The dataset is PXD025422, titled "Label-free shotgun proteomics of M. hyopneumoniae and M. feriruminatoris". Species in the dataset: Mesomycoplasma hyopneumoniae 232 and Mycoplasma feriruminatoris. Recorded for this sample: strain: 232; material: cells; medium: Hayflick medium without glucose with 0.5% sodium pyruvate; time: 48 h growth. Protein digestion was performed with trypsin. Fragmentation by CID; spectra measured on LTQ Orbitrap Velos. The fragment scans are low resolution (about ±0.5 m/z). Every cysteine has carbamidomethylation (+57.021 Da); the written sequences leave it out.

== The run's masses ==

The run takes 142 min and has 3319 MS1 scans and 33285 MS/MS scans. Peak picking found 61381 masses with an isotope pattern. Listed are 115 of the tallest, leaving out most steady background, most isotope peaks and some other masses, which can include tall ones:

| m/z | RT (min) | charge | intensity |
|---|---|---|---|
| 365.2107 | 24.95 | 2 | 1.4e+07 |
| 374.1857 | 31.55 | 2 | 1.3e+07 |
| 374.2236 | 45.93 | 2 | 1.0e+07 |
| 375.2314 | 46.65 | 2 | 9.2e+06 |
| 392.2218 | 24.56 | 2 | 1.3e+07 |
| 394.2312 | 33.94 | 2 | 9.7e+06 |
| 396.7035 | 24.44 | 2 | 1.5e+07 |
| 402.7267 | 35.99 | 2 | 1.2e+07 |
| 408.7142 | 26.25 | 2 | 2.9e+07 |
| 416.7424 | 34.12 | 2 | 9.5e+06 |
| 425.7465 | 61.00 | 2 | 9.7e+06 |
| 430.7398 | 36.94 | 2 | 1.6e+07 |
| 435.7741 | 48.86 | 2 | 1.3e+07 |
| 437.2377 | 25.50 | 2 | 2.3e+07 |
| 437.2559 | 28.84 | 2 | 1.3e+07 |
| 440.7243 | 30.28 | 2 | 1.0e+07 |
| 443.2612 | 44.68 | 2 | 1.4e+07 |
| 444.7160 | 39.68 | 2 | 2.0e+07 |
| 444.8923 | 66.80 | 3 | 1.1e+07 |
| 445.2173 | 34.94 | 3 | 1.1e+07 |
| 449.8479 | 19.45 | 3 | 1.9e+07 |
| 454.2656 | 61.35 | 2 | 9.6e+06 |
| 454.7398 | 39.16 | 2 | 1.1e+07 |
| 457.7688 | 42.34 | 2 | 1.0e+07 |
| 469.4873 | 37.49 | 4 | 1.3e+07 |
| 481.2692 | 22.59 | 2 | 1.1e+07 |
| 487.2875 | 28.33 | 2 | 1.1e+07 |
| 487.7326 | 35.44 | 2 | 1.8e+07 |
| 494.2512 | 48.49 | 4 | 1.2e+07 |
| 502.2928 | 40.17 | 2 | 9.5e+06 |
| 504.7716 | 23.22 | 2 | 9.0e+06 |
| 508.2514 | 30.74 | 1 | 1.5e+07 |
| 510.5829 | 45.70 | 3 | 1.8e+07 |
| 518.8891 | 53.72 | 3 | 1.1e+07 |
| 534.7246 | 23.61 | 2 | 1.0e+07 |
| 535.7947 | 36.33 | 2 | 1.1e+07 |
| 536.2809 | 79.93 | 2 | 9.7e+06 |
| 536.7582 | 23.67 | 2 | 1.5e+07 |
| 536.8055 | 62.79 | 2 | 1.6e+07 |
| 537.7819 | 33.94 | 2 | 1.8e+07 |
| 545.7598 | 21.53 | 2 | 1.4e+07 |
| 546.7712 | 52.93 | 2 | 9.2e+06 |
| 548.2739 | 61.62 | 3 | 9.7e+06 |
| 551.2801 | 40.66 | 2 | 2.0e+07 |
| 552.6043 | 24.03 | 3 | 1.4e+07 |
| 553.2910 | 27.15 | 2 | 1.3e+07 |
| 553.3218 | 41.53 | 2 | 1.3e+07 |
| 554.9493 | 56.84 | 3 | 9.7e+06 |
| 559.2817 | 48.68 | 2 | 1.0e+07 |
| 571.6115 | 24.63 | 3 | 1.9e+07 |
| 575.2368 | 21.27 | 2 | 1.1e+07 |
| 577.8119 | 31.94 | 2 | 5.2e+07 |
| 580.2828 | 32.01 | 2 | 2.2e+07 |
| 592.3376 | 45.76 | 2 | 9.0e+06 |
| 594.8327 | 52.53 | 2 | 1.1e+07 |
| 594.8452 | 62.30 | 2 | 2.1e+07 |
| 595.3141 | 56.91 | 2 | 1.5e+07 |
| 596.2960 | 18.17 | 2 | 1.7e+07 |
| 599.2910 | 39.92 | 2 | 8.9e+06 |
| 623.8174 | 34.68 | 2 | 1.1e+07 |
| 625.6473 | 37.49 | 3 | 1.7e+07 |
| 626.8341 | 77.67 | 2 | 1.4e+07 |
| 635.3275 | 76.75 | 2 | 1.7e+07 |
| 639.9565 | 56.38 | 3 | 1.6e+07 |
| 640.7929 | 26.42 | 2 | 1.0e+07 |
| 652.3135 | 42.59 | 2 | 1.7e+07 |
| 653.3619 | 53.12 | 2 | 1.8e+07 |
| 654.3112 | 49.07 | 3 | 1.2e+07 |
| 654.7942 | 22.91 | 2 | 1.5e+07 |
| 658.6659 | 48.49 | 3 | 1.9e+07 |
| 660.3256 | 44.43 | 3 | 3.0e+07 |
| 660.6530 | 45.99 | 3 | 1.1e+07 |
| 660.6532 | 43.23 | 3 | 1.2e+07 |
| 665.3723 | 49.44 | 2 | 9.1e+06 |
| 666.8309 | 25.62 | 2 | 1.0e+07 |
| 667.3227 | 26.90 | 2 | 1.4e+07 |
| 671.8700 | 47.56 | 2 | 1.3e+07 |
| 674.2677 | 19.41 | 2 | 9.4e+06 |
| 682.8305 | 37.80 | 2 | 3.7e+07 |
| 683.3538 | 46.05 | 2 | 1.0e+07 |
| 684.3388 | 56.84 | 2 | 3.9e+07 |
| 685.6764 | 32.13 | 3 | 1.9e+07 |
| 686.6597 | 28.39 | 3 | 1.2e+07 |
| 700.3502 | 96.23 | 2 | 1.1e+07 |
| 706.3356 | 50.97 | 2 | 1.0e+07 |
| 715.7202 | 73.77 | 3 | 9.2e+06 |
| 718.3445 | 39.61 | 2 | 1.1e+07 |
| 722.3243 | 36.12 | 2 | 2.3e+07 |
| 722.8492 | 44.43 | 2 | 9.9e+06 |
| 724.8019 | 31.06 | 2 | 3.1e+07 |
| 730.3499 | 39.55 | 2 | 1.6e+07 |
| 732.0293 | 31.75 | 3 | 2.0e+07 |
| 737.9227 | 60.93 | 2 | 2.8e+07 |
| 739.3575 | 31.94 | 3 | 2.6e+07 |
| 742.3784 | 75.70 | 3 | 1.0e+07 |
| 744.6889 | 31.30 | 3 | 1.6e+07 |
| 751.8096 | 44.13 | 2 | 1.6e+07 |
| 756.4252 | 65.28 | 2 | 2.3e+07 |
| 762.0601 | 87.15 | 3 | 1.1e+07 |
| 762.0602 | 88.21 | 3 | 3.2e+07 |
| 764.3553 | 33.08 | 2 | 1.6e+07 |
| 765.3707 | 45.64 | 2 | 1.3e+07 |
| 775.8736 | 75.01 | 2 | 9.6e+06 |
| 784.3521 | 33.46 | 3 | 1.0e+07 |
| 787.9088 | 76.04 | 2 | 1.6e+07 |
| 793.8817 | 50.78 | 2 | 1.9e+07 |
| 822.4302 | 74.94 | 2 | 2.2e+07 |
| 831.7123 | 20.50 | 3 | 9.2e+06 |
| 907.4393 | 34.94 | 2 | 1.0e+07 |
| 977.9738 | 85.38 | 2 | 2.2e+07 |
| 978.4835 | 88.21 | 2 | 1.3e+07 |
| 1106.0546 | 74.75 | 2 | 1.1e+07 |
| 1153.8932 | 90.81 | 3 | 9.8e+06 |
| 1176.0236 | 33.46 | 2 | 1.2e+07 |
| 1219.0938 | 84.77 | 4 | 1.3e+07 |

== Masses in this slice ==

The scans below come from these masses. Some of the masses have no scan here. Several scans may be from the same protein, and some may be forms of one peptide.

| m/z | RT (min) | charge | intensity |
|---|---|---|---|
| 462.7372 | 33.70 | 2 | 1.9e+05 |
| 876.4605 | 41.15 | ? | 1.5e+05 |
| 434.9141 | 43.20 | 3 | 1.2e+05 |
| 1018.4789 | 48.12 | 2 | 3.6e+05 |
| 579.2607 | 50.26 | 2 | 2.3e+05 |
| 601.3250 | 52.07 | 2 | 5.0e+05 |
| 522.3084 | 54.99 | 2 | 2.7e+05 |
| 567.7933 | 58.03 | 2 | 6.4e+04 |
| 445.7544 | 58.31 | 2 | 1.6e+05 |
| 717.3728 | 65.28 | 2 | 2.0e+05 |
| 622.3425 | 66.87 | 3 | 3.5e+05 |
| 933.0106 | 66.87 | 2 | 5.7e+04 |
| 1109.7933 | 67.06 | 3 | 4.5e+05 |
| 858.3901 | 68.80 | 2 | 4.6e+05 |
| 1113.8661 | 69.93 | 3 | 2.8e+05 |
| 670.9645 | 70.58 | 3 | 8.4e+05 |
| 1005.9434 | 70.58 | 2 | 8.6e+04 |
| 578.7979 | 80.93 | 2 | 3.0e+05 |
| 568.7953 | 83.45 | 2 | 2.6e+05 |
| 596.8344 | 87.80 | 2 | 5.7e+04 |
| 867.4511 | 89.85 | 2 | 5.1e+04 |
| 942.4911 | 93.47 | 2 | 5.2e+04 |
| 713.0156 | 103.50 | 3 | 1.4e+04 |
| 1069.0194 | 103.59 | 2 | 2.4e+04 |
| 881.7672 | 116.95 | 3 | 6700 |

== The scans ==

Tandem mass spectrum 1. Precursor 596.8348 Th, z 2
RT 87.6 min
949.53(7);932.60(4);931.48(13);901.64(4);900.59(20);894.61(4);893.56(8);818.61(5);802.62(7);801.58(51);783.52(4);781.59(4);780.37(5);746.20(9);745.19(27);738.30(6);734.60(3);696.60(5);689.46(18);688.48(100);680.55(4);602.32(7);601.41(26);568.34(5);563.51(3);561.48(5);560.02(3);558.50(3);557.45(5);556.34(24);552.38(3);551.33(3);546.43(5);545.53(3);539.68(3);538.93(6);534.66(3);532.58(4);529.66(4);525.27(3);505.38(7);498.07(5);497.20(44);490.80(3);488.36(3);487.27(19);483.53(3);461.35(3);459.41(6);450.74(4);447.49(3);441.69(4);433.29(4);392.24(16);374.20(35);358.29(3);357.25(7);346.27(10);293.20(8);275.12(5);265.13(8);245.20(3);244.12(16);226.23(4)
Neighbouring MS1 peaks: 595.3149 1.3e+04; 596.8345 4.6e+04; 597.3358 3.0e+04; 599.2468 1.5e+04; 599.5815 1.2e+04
Leading candidate: EYVLSPFLPK (0.99)
Source protein: Peptidyl-tRNA hydrolase (pth, Q601M5, Mesomycoplasma hyopneumoniae)
Fragment annotation:
y2+: 244.12
y3+: 357.25
y5+: 601.41
y6+: 688.48
y7+: 801.58
y8+: 900.59
b2+: 293.20
b3+: 392.24
b4+: 505.38
b8+: 949.53
y2-H2O+: 226.23
y7-H2O+: 783.52
b2-H2O+: 275.12
b3-H2O+: 374.20
b4-H2O+: 487.27
b8-H2O+: 931.48
a2+: 265.13
b4-H2O+ iso1: 488.36
y5+ iso1: 602.32
y7+ iso1: 802.62
y8+ iso1: 901.64
b8-H2O+ iso1: 932.60

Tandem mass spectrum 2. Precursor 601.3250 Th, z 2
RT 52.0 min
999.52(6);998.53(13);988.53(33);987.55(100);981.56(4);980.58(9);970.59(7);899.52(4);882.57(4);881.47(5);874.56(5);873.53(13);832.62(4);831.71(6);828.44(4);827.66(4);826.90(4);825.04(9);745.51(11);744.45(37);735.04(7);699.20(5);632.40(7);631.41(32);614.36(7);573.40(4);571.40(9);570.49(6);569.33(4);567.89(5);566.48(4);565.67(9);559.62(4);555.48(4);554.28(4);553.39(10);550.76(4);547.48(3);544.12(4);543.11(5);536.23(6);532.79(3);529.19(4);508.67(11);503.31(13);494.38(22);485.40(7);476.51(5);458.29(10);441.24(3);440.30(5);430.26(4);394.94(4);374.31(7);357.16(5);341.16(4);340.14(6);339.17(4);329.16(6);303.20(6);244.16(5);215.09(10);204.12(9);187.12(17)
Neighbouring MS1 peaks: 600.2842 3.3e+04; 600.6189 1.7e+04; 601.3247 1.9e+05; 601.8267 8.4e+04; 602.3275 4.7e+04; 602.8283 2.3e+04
Leading candidate: TINEIQEAVGK (0.99)
Source protein: Uncharacterized protein (mhp232, Q601H0, Mesomycoplasma hyopneumoniae)
Fragment annotation:
y2+: 204.12
y3+: 303.20
y4+: 374.31
y5+: 503.31
y6+: 631.41
y7+: 744.45
y8+: 873.53
y9+: 987.55
y9++: 494.38
b2+: 215.09
b3+: 329.16
b4+: 458.29
b5+: 571.40
b7+: 828.44
b8+: 899.52
b9+: 998.53
y6-NH3+: 614.36
b4-H2O+: 440.30
b5-H2O+: 553.39
b8-H2O+: 881.47
b9-H2O+: 980.58
a4+: 430.26
a2+ or y2-NH3+: 187.12
y6+ iso1: 632.40
y7+ iso1: 745.51
y8+ iso1: 874.56
y9+ iso1: 988.53
b9+ iso1: 999.52

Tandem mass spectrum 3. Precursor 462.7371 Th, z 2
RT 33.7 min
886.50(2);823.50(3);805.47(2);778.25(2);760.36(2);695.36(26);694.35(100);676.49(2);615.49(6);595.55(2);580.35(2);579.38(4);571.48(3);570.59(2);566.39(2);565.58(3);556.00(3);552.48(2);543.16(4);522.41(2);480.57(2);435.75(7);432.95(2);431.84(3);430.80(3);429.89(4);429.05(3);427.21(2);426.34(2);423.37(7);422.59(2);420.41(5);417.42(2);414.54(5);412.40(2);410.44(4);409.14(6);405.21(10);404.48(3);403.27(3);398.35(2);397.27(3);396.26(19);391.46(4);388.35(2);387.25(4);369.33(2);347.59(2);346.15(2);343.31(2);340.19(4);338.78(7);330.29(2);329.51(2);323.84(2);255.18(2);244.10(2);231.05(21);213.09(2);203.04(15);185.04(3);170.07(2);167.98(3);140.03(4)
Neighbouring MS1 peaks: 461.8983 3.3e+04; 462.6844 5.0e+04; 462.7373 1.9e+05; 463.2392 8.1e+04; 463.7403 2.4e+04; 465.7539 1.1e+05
Leading candidate: TEN(deam)GIYVK (0.99)
Source protein: Peptidyl-tRNA hydrolase (pth, Q601M5, Mesomycoplasma hyopneumoniae)
Fragment annotation:
y3+: 409.14
y5+: 579.38
y6+: 694.35
y7+: 823.50
b2+: 231.05
b3+: 346.15
b7+: 778.25
b7-H2O+: 760.36
a2+: 203.04
y5+ iso1: 580.35
y6+ iso1: 695.36

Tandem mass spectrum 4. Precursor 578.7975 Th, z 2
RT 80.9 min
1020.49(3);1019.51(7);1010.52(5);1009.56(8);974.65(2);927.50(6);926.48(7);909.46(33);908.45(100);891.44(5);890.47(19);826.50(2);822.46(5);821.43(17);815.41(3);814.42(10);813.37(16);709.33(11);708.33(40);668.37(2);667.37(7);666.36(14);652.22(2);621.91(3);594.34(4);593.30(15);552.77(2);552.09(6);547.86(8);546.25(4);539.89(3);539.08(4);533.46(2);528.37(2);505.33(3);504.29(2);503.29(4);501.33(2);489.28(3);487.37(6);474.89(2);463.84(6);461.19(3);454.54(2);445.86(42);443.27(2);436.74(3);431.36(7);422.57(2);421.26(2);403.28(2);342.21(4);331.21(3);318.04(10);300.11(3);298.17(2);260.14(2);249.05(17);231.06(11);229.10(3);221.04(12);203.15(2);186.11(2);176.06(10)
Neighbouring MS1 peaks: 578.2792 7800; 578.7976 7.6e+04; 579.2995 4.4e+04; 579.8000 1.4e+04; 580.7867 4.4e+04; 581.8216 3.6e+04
Leading candidate: FTSLDFDALK (0.99)
Source protein: Uncharacterized protein (mhp232, Q601H0, Mesomycoplasma hyopneumoniae)
Fragment annotation:
y2+: 260.14
y3+: 331.21
y5+: 593.30
y6+: 708.33
y7+: 821.43
y8+: 908.45
y9+: 1009.56
y9++: 505.33
b2+: 249.05
y8-H2O+: 890.47
y8-H2O++: 445.86
b2-H2O+: 231.06
b3-H2O+: 318.04
b5-H2O+: 546.25
a2+: 221.04
a4+: 421.26
y5+ iso1: 594.34
y6+ iso1: 709.33
y7+ iso1: 822.46
y8+ iso1: 909.46

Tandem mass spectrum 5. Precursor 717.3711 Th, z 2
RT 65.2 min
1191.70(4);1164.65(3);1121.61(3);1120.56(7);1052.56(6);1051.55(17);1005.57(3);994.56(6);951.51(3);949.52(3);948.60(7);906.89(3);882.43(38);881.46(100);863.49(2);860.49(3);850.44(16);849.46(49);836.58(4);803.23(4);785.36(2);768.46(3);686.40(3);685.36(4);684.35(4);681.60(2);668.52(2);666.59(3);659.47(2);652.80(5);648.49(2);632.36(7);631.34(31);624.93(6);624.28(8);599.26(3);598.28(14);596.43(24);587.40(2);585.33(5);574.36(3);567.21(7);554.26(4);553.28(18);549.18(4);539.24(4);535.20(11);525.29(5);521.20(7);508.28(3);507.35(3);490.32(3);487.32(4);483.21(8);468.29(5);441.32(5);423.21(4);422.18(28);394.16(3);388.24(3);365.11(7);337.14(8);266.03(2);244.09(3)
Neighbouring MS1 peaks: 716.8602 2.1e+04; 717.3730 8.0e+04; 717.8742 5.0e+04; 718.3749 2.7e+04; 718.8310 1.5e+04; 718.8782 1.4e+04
Leading candidate: EIAN(deam)GVFAGSVNVR (0.98)
Source protein: Potassium uptake protein (ktrA, Q5ZZZ4, Mesomycoplasma hyopneumoniae)
Fragment annotation:
y3+: 388.24
y4+: 487.32
y5+: 574.36
y6+: 631.34
y8+: 849.46
y9+: 948.60
y10+: 1005.57
y11+: 1120.56
y12+: 1191.70
y12++: 596.43
b6+: 585.33
b9+: 860.49
y7-H2O+: 684.35
y7-NH3+: 685.36
b5-H2O+: 468.29
b6-H2O+: 567.21
b8-H2O+: 785.36
y6+ iso1: 632.36
y8+ iso1: 850.44
y9+ iso1: 949.52
y11+ iso1: 1121.61

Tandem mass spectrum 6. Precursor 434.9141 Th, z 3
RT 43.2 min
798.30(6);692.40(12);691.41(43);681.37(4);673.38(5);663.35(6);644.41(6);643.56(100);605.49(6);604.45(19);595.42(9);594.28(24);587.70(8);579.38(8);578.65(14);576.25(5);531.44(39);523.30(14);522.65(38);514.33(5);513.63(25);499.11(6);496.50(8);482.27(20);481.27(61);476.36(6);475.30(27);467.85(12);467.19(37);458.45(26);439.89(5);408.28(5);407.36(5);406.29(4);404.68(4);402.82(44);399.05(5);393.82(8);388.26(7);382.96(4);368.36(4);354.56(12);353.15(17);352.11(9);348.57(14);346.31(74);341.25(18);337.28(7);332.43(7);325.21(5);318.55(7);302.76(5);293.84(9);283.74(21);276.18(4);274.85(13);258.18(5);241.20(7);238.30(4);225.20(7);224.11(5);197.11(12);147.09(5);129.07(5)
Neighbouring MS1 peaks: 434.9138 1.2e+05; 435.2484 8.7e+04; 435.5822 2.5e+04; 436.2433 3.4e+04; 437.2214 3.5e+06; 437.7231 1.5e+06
Leading candidate: QLQEISESLKK (0.99)
Source protein: Uncharacterized protein (mhp232, Q601H0, Mesomycoplasma hyopneumoniae)
Fragment annotation:
y1+: 147.09
y3+: 388.26
y4+: 475.30
y5+: 604.45
y5++: 302.76
y6+: 691.41
y6++: 346.31
y7++: 402.82
y8++: 467.19
y9++: 531.44
y9+++: 354.56
y10++: 587.70
b4+: 499.11
y2-NH3+: 258.18
y5-H2O++: 293.84
y7-H2O++: 393.82
b2-H2O+: 224.11
b3-H2O+: 352.11
b3-NH3+: 353.15
b4-H2O+: 481.27
b5-H2O+: 594.28
b6-H2O+: 681.37
b6-H2O++: 341.25
b8++ or y8-H2O++: 458.45
y4+ iso1: 476.36
b4-H2O+ iso1: 482.27
b5-H2O+ iso1: 595.42
y5+ iso1: 605.49
y6+ iso1: 692.40

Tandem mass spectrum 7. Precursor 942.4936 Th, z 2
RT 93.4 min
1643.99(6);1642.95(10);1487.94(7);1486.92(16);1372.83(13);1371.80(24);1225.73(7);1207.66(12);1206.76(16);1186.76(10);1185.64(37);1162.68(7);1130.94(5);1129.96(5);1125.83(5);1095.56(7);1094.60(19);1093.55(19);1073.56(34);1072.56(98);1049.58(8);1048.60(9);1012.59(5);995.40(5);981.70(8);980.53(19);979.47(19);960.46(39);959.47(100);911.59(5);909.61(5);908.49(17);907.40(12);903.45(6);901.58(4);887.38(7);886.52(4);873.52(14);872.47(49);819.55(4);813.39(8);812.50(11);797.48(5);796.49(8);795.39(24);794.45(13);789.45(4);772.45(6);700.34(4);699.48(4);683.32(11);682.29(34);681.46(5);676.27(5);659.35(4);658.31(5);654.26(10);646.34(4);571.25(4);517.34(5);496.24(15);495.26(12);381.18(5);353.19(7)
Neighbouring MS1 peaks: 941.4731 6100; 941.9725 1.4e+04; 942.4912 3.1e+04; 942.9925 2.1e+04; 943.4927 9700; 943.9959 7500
Leading candidate: QIGVDWIISPEEEAGIK (0.99)
Source protein: Potassium uptake protein (ktrA, Q5ZZZ4, Mesomycoplasma hyopneumoniae)
Fragment annotation:
y5+: 517.34
y6+: 646.34
y8+: 872.47
y9+: 959.47
y10+: 1072.56
y11+: 1185.64
y12+: 1371.80
y13+: 1486.92
y15+: 1642.95
b6+: 699.48
b7+: 812.50
b9+: 1012.59
b4-NH3+: 381.18
b5-H2O+: 495.26
b5-NH3+: 496.24
b6-H2O+: 681.46
b6-NH3+: 682.29
b7-H2O+: 794.45
b7-NH3+: 795.39
b8-NH3+: 908.49
b6-NH3+ iso1: 683.32
b7-NH3+ iso1: 796.49
y8+ iso1: 873.52
b8-NH3+ iso1: 909.61
y9+ iso1: 960.46
y10+ iso1: 1073.56
y11+ iso1: 1186.76
y12+ iso1: 1372.83
y13+ iso1: 1487.94
y15+ iso1: 1643.99

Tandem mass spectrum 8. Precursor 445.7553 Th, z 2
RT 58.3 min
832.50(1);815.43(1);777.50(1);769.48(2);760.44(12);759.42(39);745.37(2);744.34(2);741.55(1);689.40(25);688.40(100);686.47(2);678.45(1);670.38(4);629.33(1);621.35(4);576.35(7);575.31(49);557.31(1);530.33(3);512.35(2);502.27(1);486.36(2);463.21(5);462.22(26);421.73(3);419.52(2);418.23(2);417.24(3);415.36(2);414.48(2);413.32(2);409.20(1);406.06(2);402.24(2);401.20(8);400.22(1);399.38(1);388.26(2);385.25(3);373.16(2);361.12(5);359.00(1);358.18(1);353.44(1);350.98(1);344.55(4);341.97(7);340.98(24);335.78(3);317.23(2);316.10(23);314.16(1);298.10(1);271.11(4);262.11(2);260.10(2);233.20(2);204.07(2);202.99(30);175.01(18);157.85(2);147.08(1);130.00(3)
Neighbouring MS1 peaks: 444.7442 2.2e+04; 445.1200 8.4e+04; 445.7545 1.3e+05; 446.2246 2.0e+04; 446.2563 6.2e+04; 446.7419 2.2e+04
Leading candidate: MALLTVDK (0.99)
Source protein: Potassium uptake protein (ktrA, Q5ZZZ4, Mesomycoplasma hyopneumoniae)
Fragment annotation:
y3+: 361.12
y4+: 462.22
y5+: 575.31
y6+: 688.40
y7+: 759.42
b2+: 202.99
b3+: 316.10
b5+: 530.33
b7+: 744.34
y1-NH3+: 130.00
y6-H2O+: 670.38
b5-H2O+: 512.35
a2+: 175.01
a4+: 401.20
y4+ iso1: 463.21
y5+ iso1: 576.35
y6+ iso1: 689.40
y7+ iso1: 760.44

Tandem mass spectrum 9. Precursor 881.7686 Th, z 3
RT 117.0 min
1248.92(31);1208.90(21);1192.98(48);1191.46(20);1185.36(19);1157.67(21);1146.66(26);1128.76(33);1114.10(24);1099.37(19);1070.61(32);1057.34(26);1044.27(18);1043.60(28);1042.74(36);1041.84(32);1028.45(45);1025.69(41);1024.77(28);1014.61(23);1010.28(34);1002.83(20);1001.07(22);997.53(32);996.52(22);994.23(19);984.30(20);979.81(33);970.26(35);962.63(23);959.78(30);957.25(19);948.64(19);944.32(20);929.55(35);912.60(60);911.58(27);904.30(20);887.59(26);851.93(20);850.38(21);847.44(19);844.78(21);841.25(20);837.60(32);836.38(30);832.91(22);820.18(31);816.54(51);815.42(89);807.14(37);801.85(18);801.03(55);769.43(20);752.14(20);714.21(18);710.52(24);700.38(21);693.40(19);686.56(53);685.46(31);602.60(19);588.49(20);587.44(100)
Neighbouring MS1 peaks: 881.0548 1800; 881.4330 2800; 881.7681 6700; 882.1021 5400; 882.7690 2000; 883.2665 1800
Leading candidate: INTQDLMIIYDDMNFEVGQAAIK at M+1 (0.90)
Source protein: Peptidyl-tRNA hydrolase (pth, Q601M5, Mesomycoplasma hyopneumoniae)
Fragment annotation:
y6+: 587.44
y7+: 686.56
y8+: 815.42
y9+: 962.63
y14++: 801.03
y17++: 979.81
y20++: 1157.67
b6+: 685.46
b8+: 929.55
b9+: 1042.74
b14++: 841.25
b17++: 1028.45
b18++: 1057.34
b22++: 1248.92
b8-H2O+: 911.58
b8-NH3+: 912.60
y6+ iso1: 588.49
b9+ iso1: 1043.60

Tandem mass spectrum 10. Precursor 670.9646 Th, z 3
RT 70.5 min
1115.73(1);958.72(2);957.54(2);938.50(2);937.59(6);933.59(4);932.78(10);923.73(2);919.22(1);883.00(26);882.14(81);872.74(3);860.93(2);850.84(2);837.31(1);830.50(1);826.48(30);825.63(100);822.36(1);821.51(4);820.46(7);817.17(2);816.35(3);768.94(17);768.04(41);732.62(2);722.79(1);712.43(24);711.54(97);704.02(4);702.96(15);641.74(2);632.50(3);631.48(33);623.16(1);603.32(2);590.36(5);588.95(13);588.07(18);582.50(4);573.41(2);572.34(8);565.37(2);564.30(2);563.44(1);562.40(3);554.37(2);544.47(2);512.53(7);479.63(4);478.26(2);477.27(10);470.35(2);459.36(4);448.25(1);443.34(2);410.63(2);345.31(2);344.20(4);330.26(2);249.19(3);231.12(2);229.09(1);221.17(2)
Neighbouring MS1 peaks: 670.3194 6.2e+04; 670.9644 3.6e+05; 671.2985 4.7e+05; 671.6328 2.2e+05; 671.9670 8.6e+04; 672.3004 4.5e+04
Leading candidate: FTIDICSGCHPQFTGDR (0.99)
Source protein: 50S ribosomal protein L31 (rpmE, Q600K0, Mesomycoplasma hyopneumoniae)
Fragment annotation:
y7+: 820.46
y10++: 588.07
y11++: 631.48
y12++: 711.54
y13++: 768.04
y14++: 825.63
y15++: 882.14
y16++: 932.78
b2+: 249.19
b4+: 477.27
b5+: 590.36
y3-NH3+: 330.26
y8-H2O++: 470.35
y14-H2O++: 816.35
b3-H2O+: 344.20
b4-H2O+: 459.36
b5-H2O+: 572.34
a2+: 221.17
a5+: 562.40
b4+ iso1: 478.26
b5-H2O+ iso1: 573.41
y7+ iso1: 821.51

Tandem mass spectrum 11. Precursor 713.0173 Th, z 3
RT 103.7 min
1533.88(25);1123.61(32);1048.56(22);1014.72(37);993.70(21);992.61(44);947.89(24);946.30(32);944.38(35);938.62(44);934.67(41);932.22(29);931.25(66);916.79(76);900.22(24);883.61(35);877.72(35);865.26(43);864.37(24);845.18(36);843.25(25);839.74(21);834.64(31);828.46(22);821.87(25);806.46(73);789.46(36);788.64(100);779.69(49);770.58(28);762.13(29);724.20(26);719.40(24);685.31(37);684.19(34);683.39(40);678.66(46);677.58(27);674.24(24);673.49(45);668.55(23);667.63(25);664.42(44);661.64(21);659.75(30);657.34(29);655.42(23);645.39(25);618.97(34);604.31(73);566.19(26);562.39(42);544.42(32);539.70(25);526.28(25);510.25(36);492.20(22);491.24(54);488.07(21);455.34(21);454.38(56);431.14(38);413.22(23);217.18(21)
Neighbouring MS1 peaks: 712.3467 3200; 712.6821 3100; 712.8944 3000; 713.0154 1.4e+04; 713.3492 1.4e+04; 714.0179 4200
Leading candidate: EFATIEPIIMDASDINAMR (0.99)
Source protein: Potassium uptake protein (ktrA, Q5ZZZ4, Mesomycoplasma hyopneumoniae)
Fragment annotation:
y4+: 491.24
y5+: 604.31
y6+: 719.40
y7+: 806.46
y8+: 877.72
y9+: 992.61
y10+: 1123.61
y11++: 618.97
y13++: 724.20
y14++: 788.64
y15++: 845.18
y17++: 931.25
b9+: 1014.72
b14+: 1533.88
b17++: 916.79
y9-H2O++: 488.07
b7-H2O+: 770.58
b12-H2O++: 657.34
b5+ or y10++: 562.39
y4+ iso1: 492.20
y9+ iso1: 993.70

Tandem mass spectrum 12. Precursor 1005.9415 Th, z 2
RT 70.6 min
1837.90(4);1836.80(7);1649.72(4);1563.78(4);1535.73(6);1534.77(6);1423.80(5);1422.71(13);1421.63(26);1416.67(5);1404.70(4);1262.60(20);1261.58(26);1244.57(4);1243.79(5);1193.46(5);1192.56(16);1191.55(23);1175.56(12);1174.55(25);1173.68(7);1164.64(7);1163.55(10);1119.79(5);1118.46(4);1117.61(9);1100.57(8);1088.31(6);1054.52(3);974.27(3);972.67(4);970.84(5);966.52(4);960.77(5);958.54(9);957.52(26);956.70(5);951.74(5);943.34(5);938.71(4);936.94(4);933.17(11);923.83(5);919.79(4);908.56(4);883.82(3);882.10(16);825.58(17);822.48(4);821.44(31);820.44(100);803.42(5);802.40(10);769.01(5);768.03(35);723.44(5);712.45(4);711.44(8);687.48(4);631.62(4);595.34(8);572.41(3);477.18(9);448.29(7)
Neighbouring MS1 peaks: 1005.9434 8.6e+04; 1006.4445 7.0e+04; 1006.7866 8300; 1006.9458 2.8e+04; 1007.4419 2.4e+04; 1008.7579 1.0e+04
The same neutral mass as scan 10, at another charge and at about the same time. The peaks in common include that scan's b4+, y7+, y12++, y13++, y14++ and y15++.
Leading candidate: FTIDICSGCHPQFTGDR (0.99)
Source protein: 50S ribosomal protein L31 (rpmE, Q600K0, Mesomycoplasma hyopneumoniae)
Fragment annotation:
y4+: 448.29
y5+: 595.34
y6+: 723.44
y7+: 820.44
y8+: 957.52
y9+: 1117.61
y10+: 1174.55
y11+: 1261.58
y12+: 1421.63
y12++: 711.44
y13+: 1534.77
y13++: 768.03
y14+: 1649.72
y14++: 825.58
y15++: 882.10
b4+: 477.18
b9+: 1054.52
b10+: 1191.55
b12+: 1416.67
b13+: 1563.78
b16+: 1836.80
y7-H2O+: 802.40
y9-NH3+: 1100.57
b5-H2O+: 572.41
b10-H2O+: 1173.68
a10+: 1163.55
a13+: 1535.73
y7+ iso1: 821.44
y8+ iso1: 958.54
y9+ iso1: 1118.46
y10+ iso1: 1175.56
b10+ iso1: 1192.56
y11+ iso1: 1262.60
y12+ iso1: 1422.71
b16+ iso1: 1837.90

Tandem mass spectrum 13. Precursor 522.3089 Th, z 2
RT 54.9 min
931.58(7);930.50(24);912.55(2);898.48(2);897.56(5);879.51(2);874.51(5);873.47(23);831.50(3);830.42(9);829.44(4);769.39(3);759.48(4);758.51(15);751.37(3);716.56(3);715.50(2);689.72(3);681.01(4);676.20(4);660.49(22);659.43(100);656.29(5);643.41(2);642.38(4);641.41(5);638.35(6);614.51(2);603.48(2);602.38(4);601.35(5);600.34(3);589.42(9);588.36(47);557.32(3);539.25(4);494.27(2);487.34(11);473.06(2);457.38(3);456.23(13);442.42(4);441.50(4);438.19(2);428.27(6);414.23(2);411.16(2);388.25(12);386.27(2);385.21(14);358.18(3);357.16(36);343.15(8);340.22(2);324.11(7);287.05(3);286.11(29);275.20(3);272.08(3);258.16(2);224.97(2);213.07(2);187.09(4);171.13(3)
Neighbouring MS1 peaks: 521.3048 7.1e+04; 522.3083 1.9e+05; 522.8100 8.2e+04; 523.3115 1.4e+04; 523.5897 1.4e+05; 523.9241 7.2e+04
Leading candidate: IGDVATVLQK (0.99)
Source protein: Potassium uptake protein (ktrA, Q5ZZZ4, Mesomycoplasma hyopneumoniae)
Fragment annotation:
y2+: 275.20
y3+: 388.25
y4+: 487.34
y5+: 588.36
y6+: 659.43
y7+: 758.51
y8+: 873.47
y9+: 930.50
b2+: 171.13
b3+: 286.11
b4+: 385.21
b5+: 456.23
b6+: 557.32
b7+: 656.29
b8+: 769.39
b9+: 897.56
y6-H2O+: 641.41
y9-H2O+: 912.55
b5-H2O+: 438.19
b6-H2O+: 539.25
b7-H2O+: 638.35
b8-H2O+: 751.37
b9-H2O+: 879.51
a4+: 357.16
b4+ iso1: 386.27
b5+ iso1: 457.38
y5+ iso1: 589.42
y6+ iso1: 660.49
y7+ iso1: 759.48
y8+ iso1: 874.51
b9+ iso1: 898.48
y9+ iso1: 931.58

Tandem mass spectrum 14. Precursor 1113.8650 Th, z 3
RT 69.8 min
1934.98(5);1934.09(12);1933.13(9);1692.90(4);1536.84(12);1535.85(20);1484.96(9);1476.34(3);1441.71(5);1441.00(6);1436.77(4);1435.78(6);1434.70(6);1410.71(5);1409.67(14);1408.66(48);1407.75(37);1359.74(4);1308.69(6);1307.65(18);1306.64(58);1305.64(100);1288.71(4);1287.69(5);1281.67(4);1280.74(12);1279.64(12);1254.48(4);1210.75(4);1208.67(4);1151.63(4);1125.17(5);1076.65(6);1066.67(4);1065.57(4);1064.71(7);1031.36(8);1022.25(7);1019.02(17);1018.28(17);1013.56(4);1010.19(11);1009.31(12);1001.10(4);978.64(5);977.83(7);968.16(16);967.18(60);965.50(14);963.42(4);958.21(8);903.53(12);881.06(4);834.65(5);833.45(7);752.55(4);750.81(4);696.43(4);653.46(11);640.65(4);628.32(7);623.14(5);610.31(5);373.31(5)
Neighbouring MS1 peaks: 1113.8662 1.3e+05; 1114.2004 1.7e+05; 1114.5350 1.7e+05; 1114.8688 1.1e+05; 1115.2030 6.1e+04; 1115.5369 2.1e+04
Leading candidate: no reliable match

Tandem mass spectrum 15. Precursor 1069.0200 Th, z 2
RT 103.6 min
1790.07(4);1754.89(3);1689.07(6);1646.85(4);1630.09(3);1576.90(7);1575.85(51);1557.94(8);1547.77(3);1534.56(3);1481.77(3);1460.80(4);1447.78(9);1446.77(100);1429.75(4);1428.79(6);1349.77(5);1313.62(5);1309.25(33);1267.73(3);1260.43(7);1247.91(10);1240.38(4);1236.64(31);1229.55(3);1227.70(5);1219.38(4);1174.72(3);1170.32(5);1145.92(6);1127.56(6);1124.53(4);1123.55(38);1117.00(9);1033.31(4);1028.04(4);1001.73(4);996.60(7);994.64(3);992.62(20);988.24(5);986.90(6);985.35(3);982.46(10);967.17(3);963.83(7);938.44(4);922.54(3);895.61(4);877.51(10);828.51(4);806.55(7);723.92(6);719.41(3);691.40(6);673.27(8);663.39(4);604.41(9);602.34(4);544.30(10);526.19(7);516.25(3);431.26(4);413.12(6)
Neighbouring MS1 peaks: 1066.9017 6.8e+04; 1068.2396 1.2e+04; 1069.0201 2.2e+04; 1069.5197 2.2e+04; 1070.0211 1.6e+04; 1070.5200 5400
The same neutral mass as scan 11, at another charge and at about the same time. The peaks in common include scan 11's y5+, y6+, y7+, y8+, y9+, y10+ and y13++.
Leading candidate: EFATIEPIIMDASDINAMR (0.99)
Source protein: Potassium uptake protein (ktrA, Q5ZZZ4, Mesomycoplasma hyopneumoniae)
Fragment annotation:
y5+: 604.41
y6+: 719.41
y7+: 806.55
y8+: 877.51
y9+: 992.62
y10+: 1123.55
y11+: 1236.64
y12+: 1349.77
y13+: 1446.77
y13++: 723.92
y14+: 1575.85
y16+: 1790.07
y16++: 895.61
b6+: 691.40
b15+: 1646.85
y13-H2O+: 1428.79
y14-H2O+: 1557.94
b4-H2O+: 431.26
b5-H2O+: 544.30
b9-H2O+: 996.60
b10-H2O+: 1127.56
a6+: 663.39
y10+ iso1: 1124.53
y13+ iso1: 1447.78
y14+ iso1: 1576.90

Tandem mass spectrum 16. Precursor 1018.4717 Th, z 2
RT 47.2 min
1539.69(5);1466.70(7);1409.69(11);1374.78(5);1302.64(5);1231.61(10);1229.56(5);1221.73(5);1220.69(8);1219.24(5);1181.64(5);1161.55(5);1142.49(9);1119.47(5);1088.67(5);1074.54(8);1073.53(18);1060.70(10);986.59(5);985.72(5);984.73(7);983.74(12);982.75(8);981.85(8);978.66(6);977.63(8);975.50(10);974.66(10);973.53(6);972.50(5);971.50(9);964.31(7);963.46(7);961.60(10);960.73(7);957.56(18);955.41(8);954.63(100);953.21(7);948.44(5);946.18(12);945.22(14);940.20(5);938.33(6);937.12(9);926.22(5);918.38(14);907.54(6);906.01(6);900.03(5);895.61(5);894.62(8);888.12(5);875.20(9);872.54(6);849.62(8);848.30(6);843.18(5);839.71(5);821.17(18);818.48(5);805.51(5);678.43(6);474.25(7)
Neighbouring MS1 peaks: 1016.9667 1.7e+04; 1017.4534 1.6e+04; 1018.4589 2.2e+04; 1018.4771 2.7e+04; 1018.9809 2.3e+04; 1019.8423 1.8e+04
Leading candidate: NEINQNNFNQNNLNDTK at M+2 (0.60)
Source protein: ABC transporter ATP binding protein (mhp025, Q602C5, Mesomycoplasma hyopneumoniae), if the peptide is right
Fragment annotation:
y7+: 818.48
y9+: 1060.70
y14++: 839.71
y16++: 960.73
b8+: 974.66
b9+: 1088.67
b8-NH3+: 957.56

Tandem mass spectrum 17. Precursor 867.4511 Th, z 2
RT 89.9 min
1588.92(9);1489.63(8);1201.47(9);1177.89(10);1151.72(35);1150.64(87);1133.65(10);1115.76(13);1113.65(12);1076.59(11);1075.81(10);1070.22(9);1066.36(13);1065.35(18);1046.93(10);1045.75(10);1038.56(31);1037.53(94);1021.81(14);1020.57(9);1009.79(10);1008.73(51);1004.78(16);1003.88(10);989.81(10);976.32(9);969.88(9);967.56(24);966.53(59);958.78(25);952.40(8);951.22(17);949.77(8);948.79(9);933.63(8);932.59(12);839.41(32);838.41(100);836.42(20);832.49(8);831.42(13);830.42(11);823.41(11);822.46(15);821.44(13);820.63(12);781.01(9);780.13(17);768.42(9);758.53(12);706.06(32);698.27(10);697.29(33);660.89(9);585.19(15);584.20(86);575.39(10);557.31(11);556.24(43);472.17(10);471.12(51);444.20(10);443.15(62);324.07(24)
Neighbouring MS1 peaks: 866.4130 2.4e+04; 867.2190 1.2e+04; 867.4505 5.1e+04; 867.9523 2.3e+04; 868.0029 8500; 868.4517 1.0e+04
Leading candidate: (pyro)-QPDFILAKPTTFMNK (0.90)
Source protein: Peptidyl-tRNA hydrolase (pth, Q601M5, Mesomycoplasma hyopneumoniae)
Fragment annotation:
y7+: 838.41
y8+: 966.53
y9+: 1037.53
y10+: 1150.64
y12++: 706.06
b3+: 324.07
b4+: 471.12
b5+: 584.20
b6+: 697.29
b7+: 768.42
b10-H2O+: 1076.59
a4+: 443.15
a5+: 556.24
b4+ iso1: 472.17
b5+ iso1: 585.19
b6+ iso1: 698.27
y7+ iso1: 839.41
y8+ iso1: 967.56
y9+ iso1: 1038.56
y10+ iso1: 1151.72

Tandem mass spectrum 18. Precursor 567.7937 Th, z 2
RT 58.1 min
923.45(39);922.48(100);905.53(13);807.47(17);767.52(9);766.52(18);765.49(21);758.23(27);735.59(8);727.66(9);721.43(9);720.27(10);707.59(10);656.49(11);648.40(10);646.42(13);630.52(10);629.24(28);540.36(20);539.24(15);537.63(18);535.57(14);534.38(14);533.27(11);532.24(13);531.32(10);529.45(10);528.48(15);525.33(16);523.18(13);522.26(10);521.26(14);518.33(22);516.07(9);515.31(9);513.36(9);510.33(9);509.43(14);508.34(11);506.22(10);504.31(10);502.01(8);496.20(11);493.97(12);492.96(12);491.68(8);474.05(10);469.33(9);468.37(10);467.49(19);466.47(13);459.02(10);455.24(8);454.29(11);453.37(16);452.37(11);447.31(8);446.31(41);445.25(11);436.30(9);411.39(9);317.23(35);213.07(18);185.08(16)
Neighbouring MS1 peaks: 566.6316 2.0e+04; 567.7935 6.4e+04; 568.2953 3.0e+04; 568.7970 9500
Leading candidate: not identified

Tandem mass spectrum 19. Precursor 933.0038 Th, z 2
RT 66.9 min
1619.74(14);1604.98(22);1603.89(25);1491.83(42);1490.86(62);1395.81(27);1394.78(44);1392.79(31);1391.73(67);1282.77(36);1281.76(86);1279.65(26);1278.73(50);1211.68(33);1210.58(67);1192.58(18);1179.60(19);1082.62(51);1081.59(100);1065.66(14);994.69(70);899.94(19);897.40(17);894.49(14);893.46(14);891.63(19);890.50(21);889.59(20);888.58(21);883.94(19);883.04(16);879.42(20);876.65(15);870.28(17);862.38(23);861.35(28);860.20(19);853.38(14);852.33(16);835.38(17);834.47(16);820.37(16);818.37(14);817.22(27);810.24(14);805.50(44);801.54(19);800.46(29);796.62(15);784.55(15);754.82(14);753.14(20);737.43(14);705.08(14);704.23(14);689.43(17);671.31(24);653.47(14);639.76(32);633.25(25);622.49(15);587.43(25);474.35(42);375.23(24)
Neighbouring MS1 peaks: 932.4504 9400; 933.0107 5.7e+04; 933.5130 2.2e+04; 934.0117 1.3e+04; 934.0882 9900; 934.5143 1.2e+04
Leading candidate: AAISQLAESGHNVIVIDK (0.90)
Source protein: Potassium uptake protein (ktrA, Q5ZZZ4, Mesomycoplasma hyopneumoniae)
Fragment annotation:
y3+: 375.23
y4+: 474.35
y5+: 587.43
y7+: 800.46
y9+: 994.69
y10+: 1081.59
y11+: 1210.58
y12+: 1281.76
y13+: 1394.78
y15++: 805.50
b8+: 784.55
b11+: 1065.66
b12+: 1179.60
b13+: 1278.73
b13++: 639.76
b14+: 1391.73
b15+: 1490.86
b16+: 1603.89
b17++: 860.20
y15-H2O++: 796.62
y7+ iso1: 801.54
y10+ iso1: 1082.62
y11+ iso1: 1211.68
b13+ iso1: 1279.65
y12+ iso1: 1282.77
b14+ iso1: 1392.79
y13+ iso1: 1395.81
b15+ iso1: 1491.83
b16+ iso1: 1604.98

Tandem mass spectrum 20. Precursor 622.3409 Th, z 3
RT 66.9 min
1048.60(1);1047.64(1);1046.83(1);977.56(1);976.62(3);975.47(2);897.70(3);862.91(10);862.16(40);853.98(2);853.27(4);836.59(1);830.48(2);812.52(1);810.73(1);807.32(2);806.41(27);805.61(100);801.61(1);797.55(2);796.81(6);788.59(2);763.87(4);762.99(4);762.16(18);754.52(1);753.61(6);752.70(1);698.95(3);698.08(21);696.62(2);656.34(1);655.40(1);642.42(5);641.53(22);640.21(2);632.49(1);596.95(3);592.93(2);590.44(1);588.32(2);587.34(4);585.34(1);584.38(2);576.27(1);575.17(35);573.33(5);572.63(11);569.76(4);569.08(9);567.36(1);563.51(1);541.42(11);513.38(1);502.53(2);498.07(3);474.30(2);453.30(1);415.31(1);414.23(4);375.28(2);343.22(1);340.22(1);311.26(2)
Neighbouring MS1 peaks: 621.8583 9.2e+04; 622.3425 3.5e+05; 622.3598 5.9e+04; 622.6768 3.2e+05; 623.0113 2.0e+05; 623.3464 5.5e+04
Same neutral mass as scan 19, in a different charge state and at about the same time. Recurring here: scan 19's y3+, y4+, y5+ and y15++.
Leading candidate: AAISQLAESGHNVIVIDK (0.99)
Source protein: Potassium uptake protein (ktrA, Q5ZZZ4, Mesomycoplasma hyopneumoniae)
Fragment annotation:
y3+: 375.28
y4+: 474.30
y5+: 587.34
y9++: 498.07
y10++: 541.42
y12++: 641.53
y13++: 698.08
y14++: 762.16
y15++: 805.61
y16++: 862.16
y16+++: 575.17
y17++: 897.70
b6+: 584.38
y9-H2O+: 976.62
y11-H2O++: 596.95
b6+ iso1: 585.34
y5+ iso1: 588.32
y9-H2O+ iso1: 977.56

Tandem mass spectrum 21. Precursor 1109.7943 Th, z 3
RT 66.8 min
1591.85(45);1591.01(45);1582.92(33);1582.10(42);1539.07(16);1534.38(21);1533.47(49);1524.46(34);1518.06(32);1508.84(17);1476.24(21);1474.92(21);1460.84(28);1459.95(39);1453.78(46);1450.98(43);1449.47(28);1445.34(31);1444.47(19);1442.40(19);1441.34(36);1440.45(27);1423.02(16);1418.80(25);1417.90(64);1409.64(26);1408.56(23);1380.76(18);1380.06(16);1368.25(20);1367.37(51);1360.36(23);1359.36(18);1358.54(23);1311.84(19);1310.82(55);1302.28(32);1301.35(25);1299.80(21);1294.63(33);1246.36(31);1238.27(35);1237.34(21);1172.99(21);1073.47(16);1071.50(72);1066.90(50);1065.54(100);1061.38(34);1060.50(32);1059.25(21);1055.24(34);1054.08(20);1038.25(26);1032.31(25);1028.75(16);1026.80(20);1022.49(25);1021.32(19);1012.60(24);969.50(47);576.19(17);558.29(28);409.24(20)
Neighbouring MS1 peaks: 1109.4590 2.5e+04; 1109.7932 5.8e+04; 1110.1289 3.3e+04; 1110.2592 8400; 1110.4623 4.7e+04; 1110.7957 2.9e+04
Leading candidate: unknown

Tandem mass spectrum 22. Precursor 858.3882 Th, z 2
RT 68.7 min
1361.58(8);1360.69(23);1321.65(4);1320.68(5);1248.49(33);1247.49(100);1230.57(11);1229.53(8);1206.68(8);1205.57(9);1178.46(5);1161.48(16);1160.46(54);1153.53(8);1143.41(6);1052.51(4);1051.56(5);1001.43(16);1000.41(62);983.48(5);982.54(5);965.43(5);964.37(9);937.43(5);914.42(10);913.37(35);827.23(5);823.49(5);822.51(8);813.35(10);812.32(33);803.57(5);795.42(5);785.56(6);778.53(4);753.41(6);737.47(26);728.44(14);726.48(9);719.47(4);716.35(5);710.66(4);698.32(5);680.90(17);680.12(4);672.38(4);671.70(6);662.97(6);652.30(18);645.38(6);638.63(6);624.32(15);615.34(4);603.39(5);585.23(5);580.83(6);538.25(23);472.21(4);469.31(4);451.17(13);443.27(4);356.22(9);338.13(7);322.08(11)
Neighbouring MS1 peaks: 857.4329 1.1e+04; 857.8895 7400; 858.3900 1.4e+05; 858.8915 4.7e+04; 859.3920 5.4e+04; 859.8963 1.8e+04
Leading candidate: ELLLSCSTCNSEFR (0.99)
Source protein: 50S ribosomal protein L31 (rpmE, Q600K0, Mesomycoplasma hyopneumoniae)
Fragment annotation:
y2+: 322.08
y3+: 451.17
y4+: 538.25
y5+: 652.30
y6+: 812.32
y7+: 913.37
y8+: 1000.41
y9+: 1160.46
y9++: 580.83
y10+: 1247.49
y10++: 624.32
y11+: 1360.69
y11++: 680.90
y12++: 737.47
b3+: 356.22
b4+: 469.31
b6+: 716.35
b10+: 1178.46
y8-H2O+: 982.54
y8-NH3+: 983.48
y9-NH3+: 1143.41
y10-H2O+: 1229.53
y12-H2O++: 728.44
b3-H2O+: 338.13
b6-H2O+: 698.32
y6+ iso1: 813.35
y7+ iso1: 914.42
y8+ iso1: 1001.43
y10+ iso1: 1248.49
y11+ iso1: 1361.58

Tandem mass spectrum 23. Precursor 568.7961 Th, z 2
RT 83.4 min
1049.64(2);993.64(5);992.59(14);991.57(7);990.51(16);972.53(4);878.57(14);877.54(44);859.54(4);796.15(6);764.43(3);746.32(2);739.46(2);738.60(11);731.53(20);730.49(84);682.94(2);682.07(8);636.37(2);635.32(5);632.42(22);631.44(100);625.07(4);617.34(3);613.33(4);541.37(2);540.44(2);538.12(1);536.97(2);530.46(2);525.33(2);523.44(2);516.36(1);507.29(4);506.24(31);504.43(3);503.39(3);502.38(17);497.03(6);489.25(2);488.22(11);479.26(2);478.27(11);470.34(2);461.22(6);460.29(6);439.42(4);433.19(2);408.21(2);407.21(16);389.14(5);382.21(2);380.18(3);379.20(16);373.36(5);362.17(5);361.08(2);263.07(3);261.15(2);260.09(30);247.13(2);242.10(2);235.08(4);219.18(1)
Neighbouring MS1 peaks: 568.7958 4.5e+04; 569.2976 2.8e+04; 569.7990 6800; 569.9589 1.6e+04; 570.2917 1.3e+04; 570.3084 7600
Leading candidate: SGDFVEELIK (0.99)
Source protein: Peptidyl-tRNA hydrolase (pth, Q601M5, Mesomycoplasma hyopneumoniae)
Fragment annotation:
y3+: 373.36
y4+: 502.38
y5+: 631.44
y6+: 730.49
y7+: 877.54
y7++: 439.42
y8+: 992.59
y8++: 497.03
y9+: 1049.64
b3+: 260.09
b4+: 407.21
b5+: 506.24
b6+: 635.32
b7+: 764.43
b9+: 990.51
y5-H2O+: 613.33
b3-H2O+: 242.10
b4-H2O+: 389.14
b5-H2O+: 488.22
b6-H2O+: 617.34
b9-H2O+: 972.53
a4+: 379.20
a5+: 478.27
b4+ iso1: 408.21
b5-H2O+ iso1: 489.25
y4+ iso1: 503.39
b5+ iso1: 507.29
y5+ iso1: 632.42
b6+ iso1: 636.37
y6+ iso1: 731.53
y7+ iso1: 878.57
b9+ iso1: 991.57
y8+ iso1: 993.64

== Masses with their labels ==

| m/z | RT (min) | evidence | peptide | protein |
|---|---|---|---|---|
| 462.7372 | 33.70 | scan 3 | TEN(deam)GIYVK | pth |
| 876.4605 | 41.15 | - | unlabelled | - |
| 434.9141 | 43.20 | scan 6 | QLQEISESLKK | mhp232 |
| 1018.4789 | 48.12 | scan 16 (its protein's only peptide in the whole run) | NEINQNNFNQNNLNDTK at M+2 (uncertain) | mhp025, if the peptide is right (rests on one peptide) |
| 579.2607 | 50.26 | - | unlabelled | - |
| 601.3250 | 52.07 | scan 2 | TINEIQEAVGK | mhp232 |
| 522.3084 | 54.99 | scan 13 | IGDVATVLQK | ktrA |
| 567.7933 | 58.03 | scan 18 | unlabelled | - |
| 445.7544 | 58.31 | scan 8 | MALLTVDK | ktrA |
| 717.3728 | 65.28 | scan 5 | EIAN(deam)GVFAGSVNVR | ktrA |
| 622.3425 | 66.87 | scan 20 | AAISQLAESGHNVIVIDK | ktrA |
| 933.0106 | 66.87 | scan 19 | AAISQLAESGHNVIVIDK | ktrA |
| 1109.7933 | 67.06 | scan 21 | unlabelled | - |
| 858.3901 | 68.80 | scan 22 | ELLLSCSTCNSEFR | rpmE |
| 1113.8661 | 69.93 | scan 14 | unlabelled | - |
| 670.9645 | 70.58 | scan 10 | FTIDICSGCHPQFTGDR | rpmE |
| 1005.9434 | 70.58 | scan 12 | FTIDICSGCHPQFTGDR | rpmE |
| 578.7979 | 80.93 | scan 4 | FTSLDFDALK | mhp232 |
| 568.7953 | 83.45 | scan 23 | SGDFVEELIK | pth |
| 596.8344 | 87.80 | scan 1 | EYVLSPFLPK | pth |
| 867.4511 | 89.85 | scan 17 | (pyro)-QPDFILAKPTTFMNK | pth |
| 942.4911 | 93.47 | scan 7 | QIGVDWIISPEEEAGIK | ktrA |
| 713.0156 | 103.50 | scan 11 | EFATIEPIIMDASDINAMR | ktrA |
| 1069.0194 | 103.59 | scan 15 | EFATIEPIIMDASDINAMR | ktrA |
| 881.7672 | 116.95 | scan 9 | INTQDLMIIYDDMNFEVGQAAIK at M+1 | pth |

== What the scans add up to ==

- Scans 1, 3, 9, 17 and 23: 5 peptides of Peptidyl-tRNA hydrolase (pth, Q601M5, Mesomycoplasma hyopneumoniae). These scans cover residues 41-73, 77-99 and 137-146 of its 184 residues.
- Scans 2, 4 and 6: 3 peptides of Uncharacterized protein (mhp232, Q601H0, Mesomycoplasma hyopneumoniae). These scans cover residues 48-58, 74-83 and 102-112 of its 140 residues.
- Scans 5, 7, 8, 11, 13, 15, 19 and 20: 6 peptides of Potassium uptake protein (ktrA, Q5ZZZ4, Mesomycoplasma hyopneumoniae). These scans cover residues 17-34, 44-62, 117-141, 152-165 and 216-225 of its 231 residues.
- Scans 10, 12 and 22: 2 peptides of 50S ribosomal protein L31 (rpmE, Q600K0, Mesomycoplasma hyopneumoniae). These scans cover residues 11-24 and 32-48 of its 73 residues.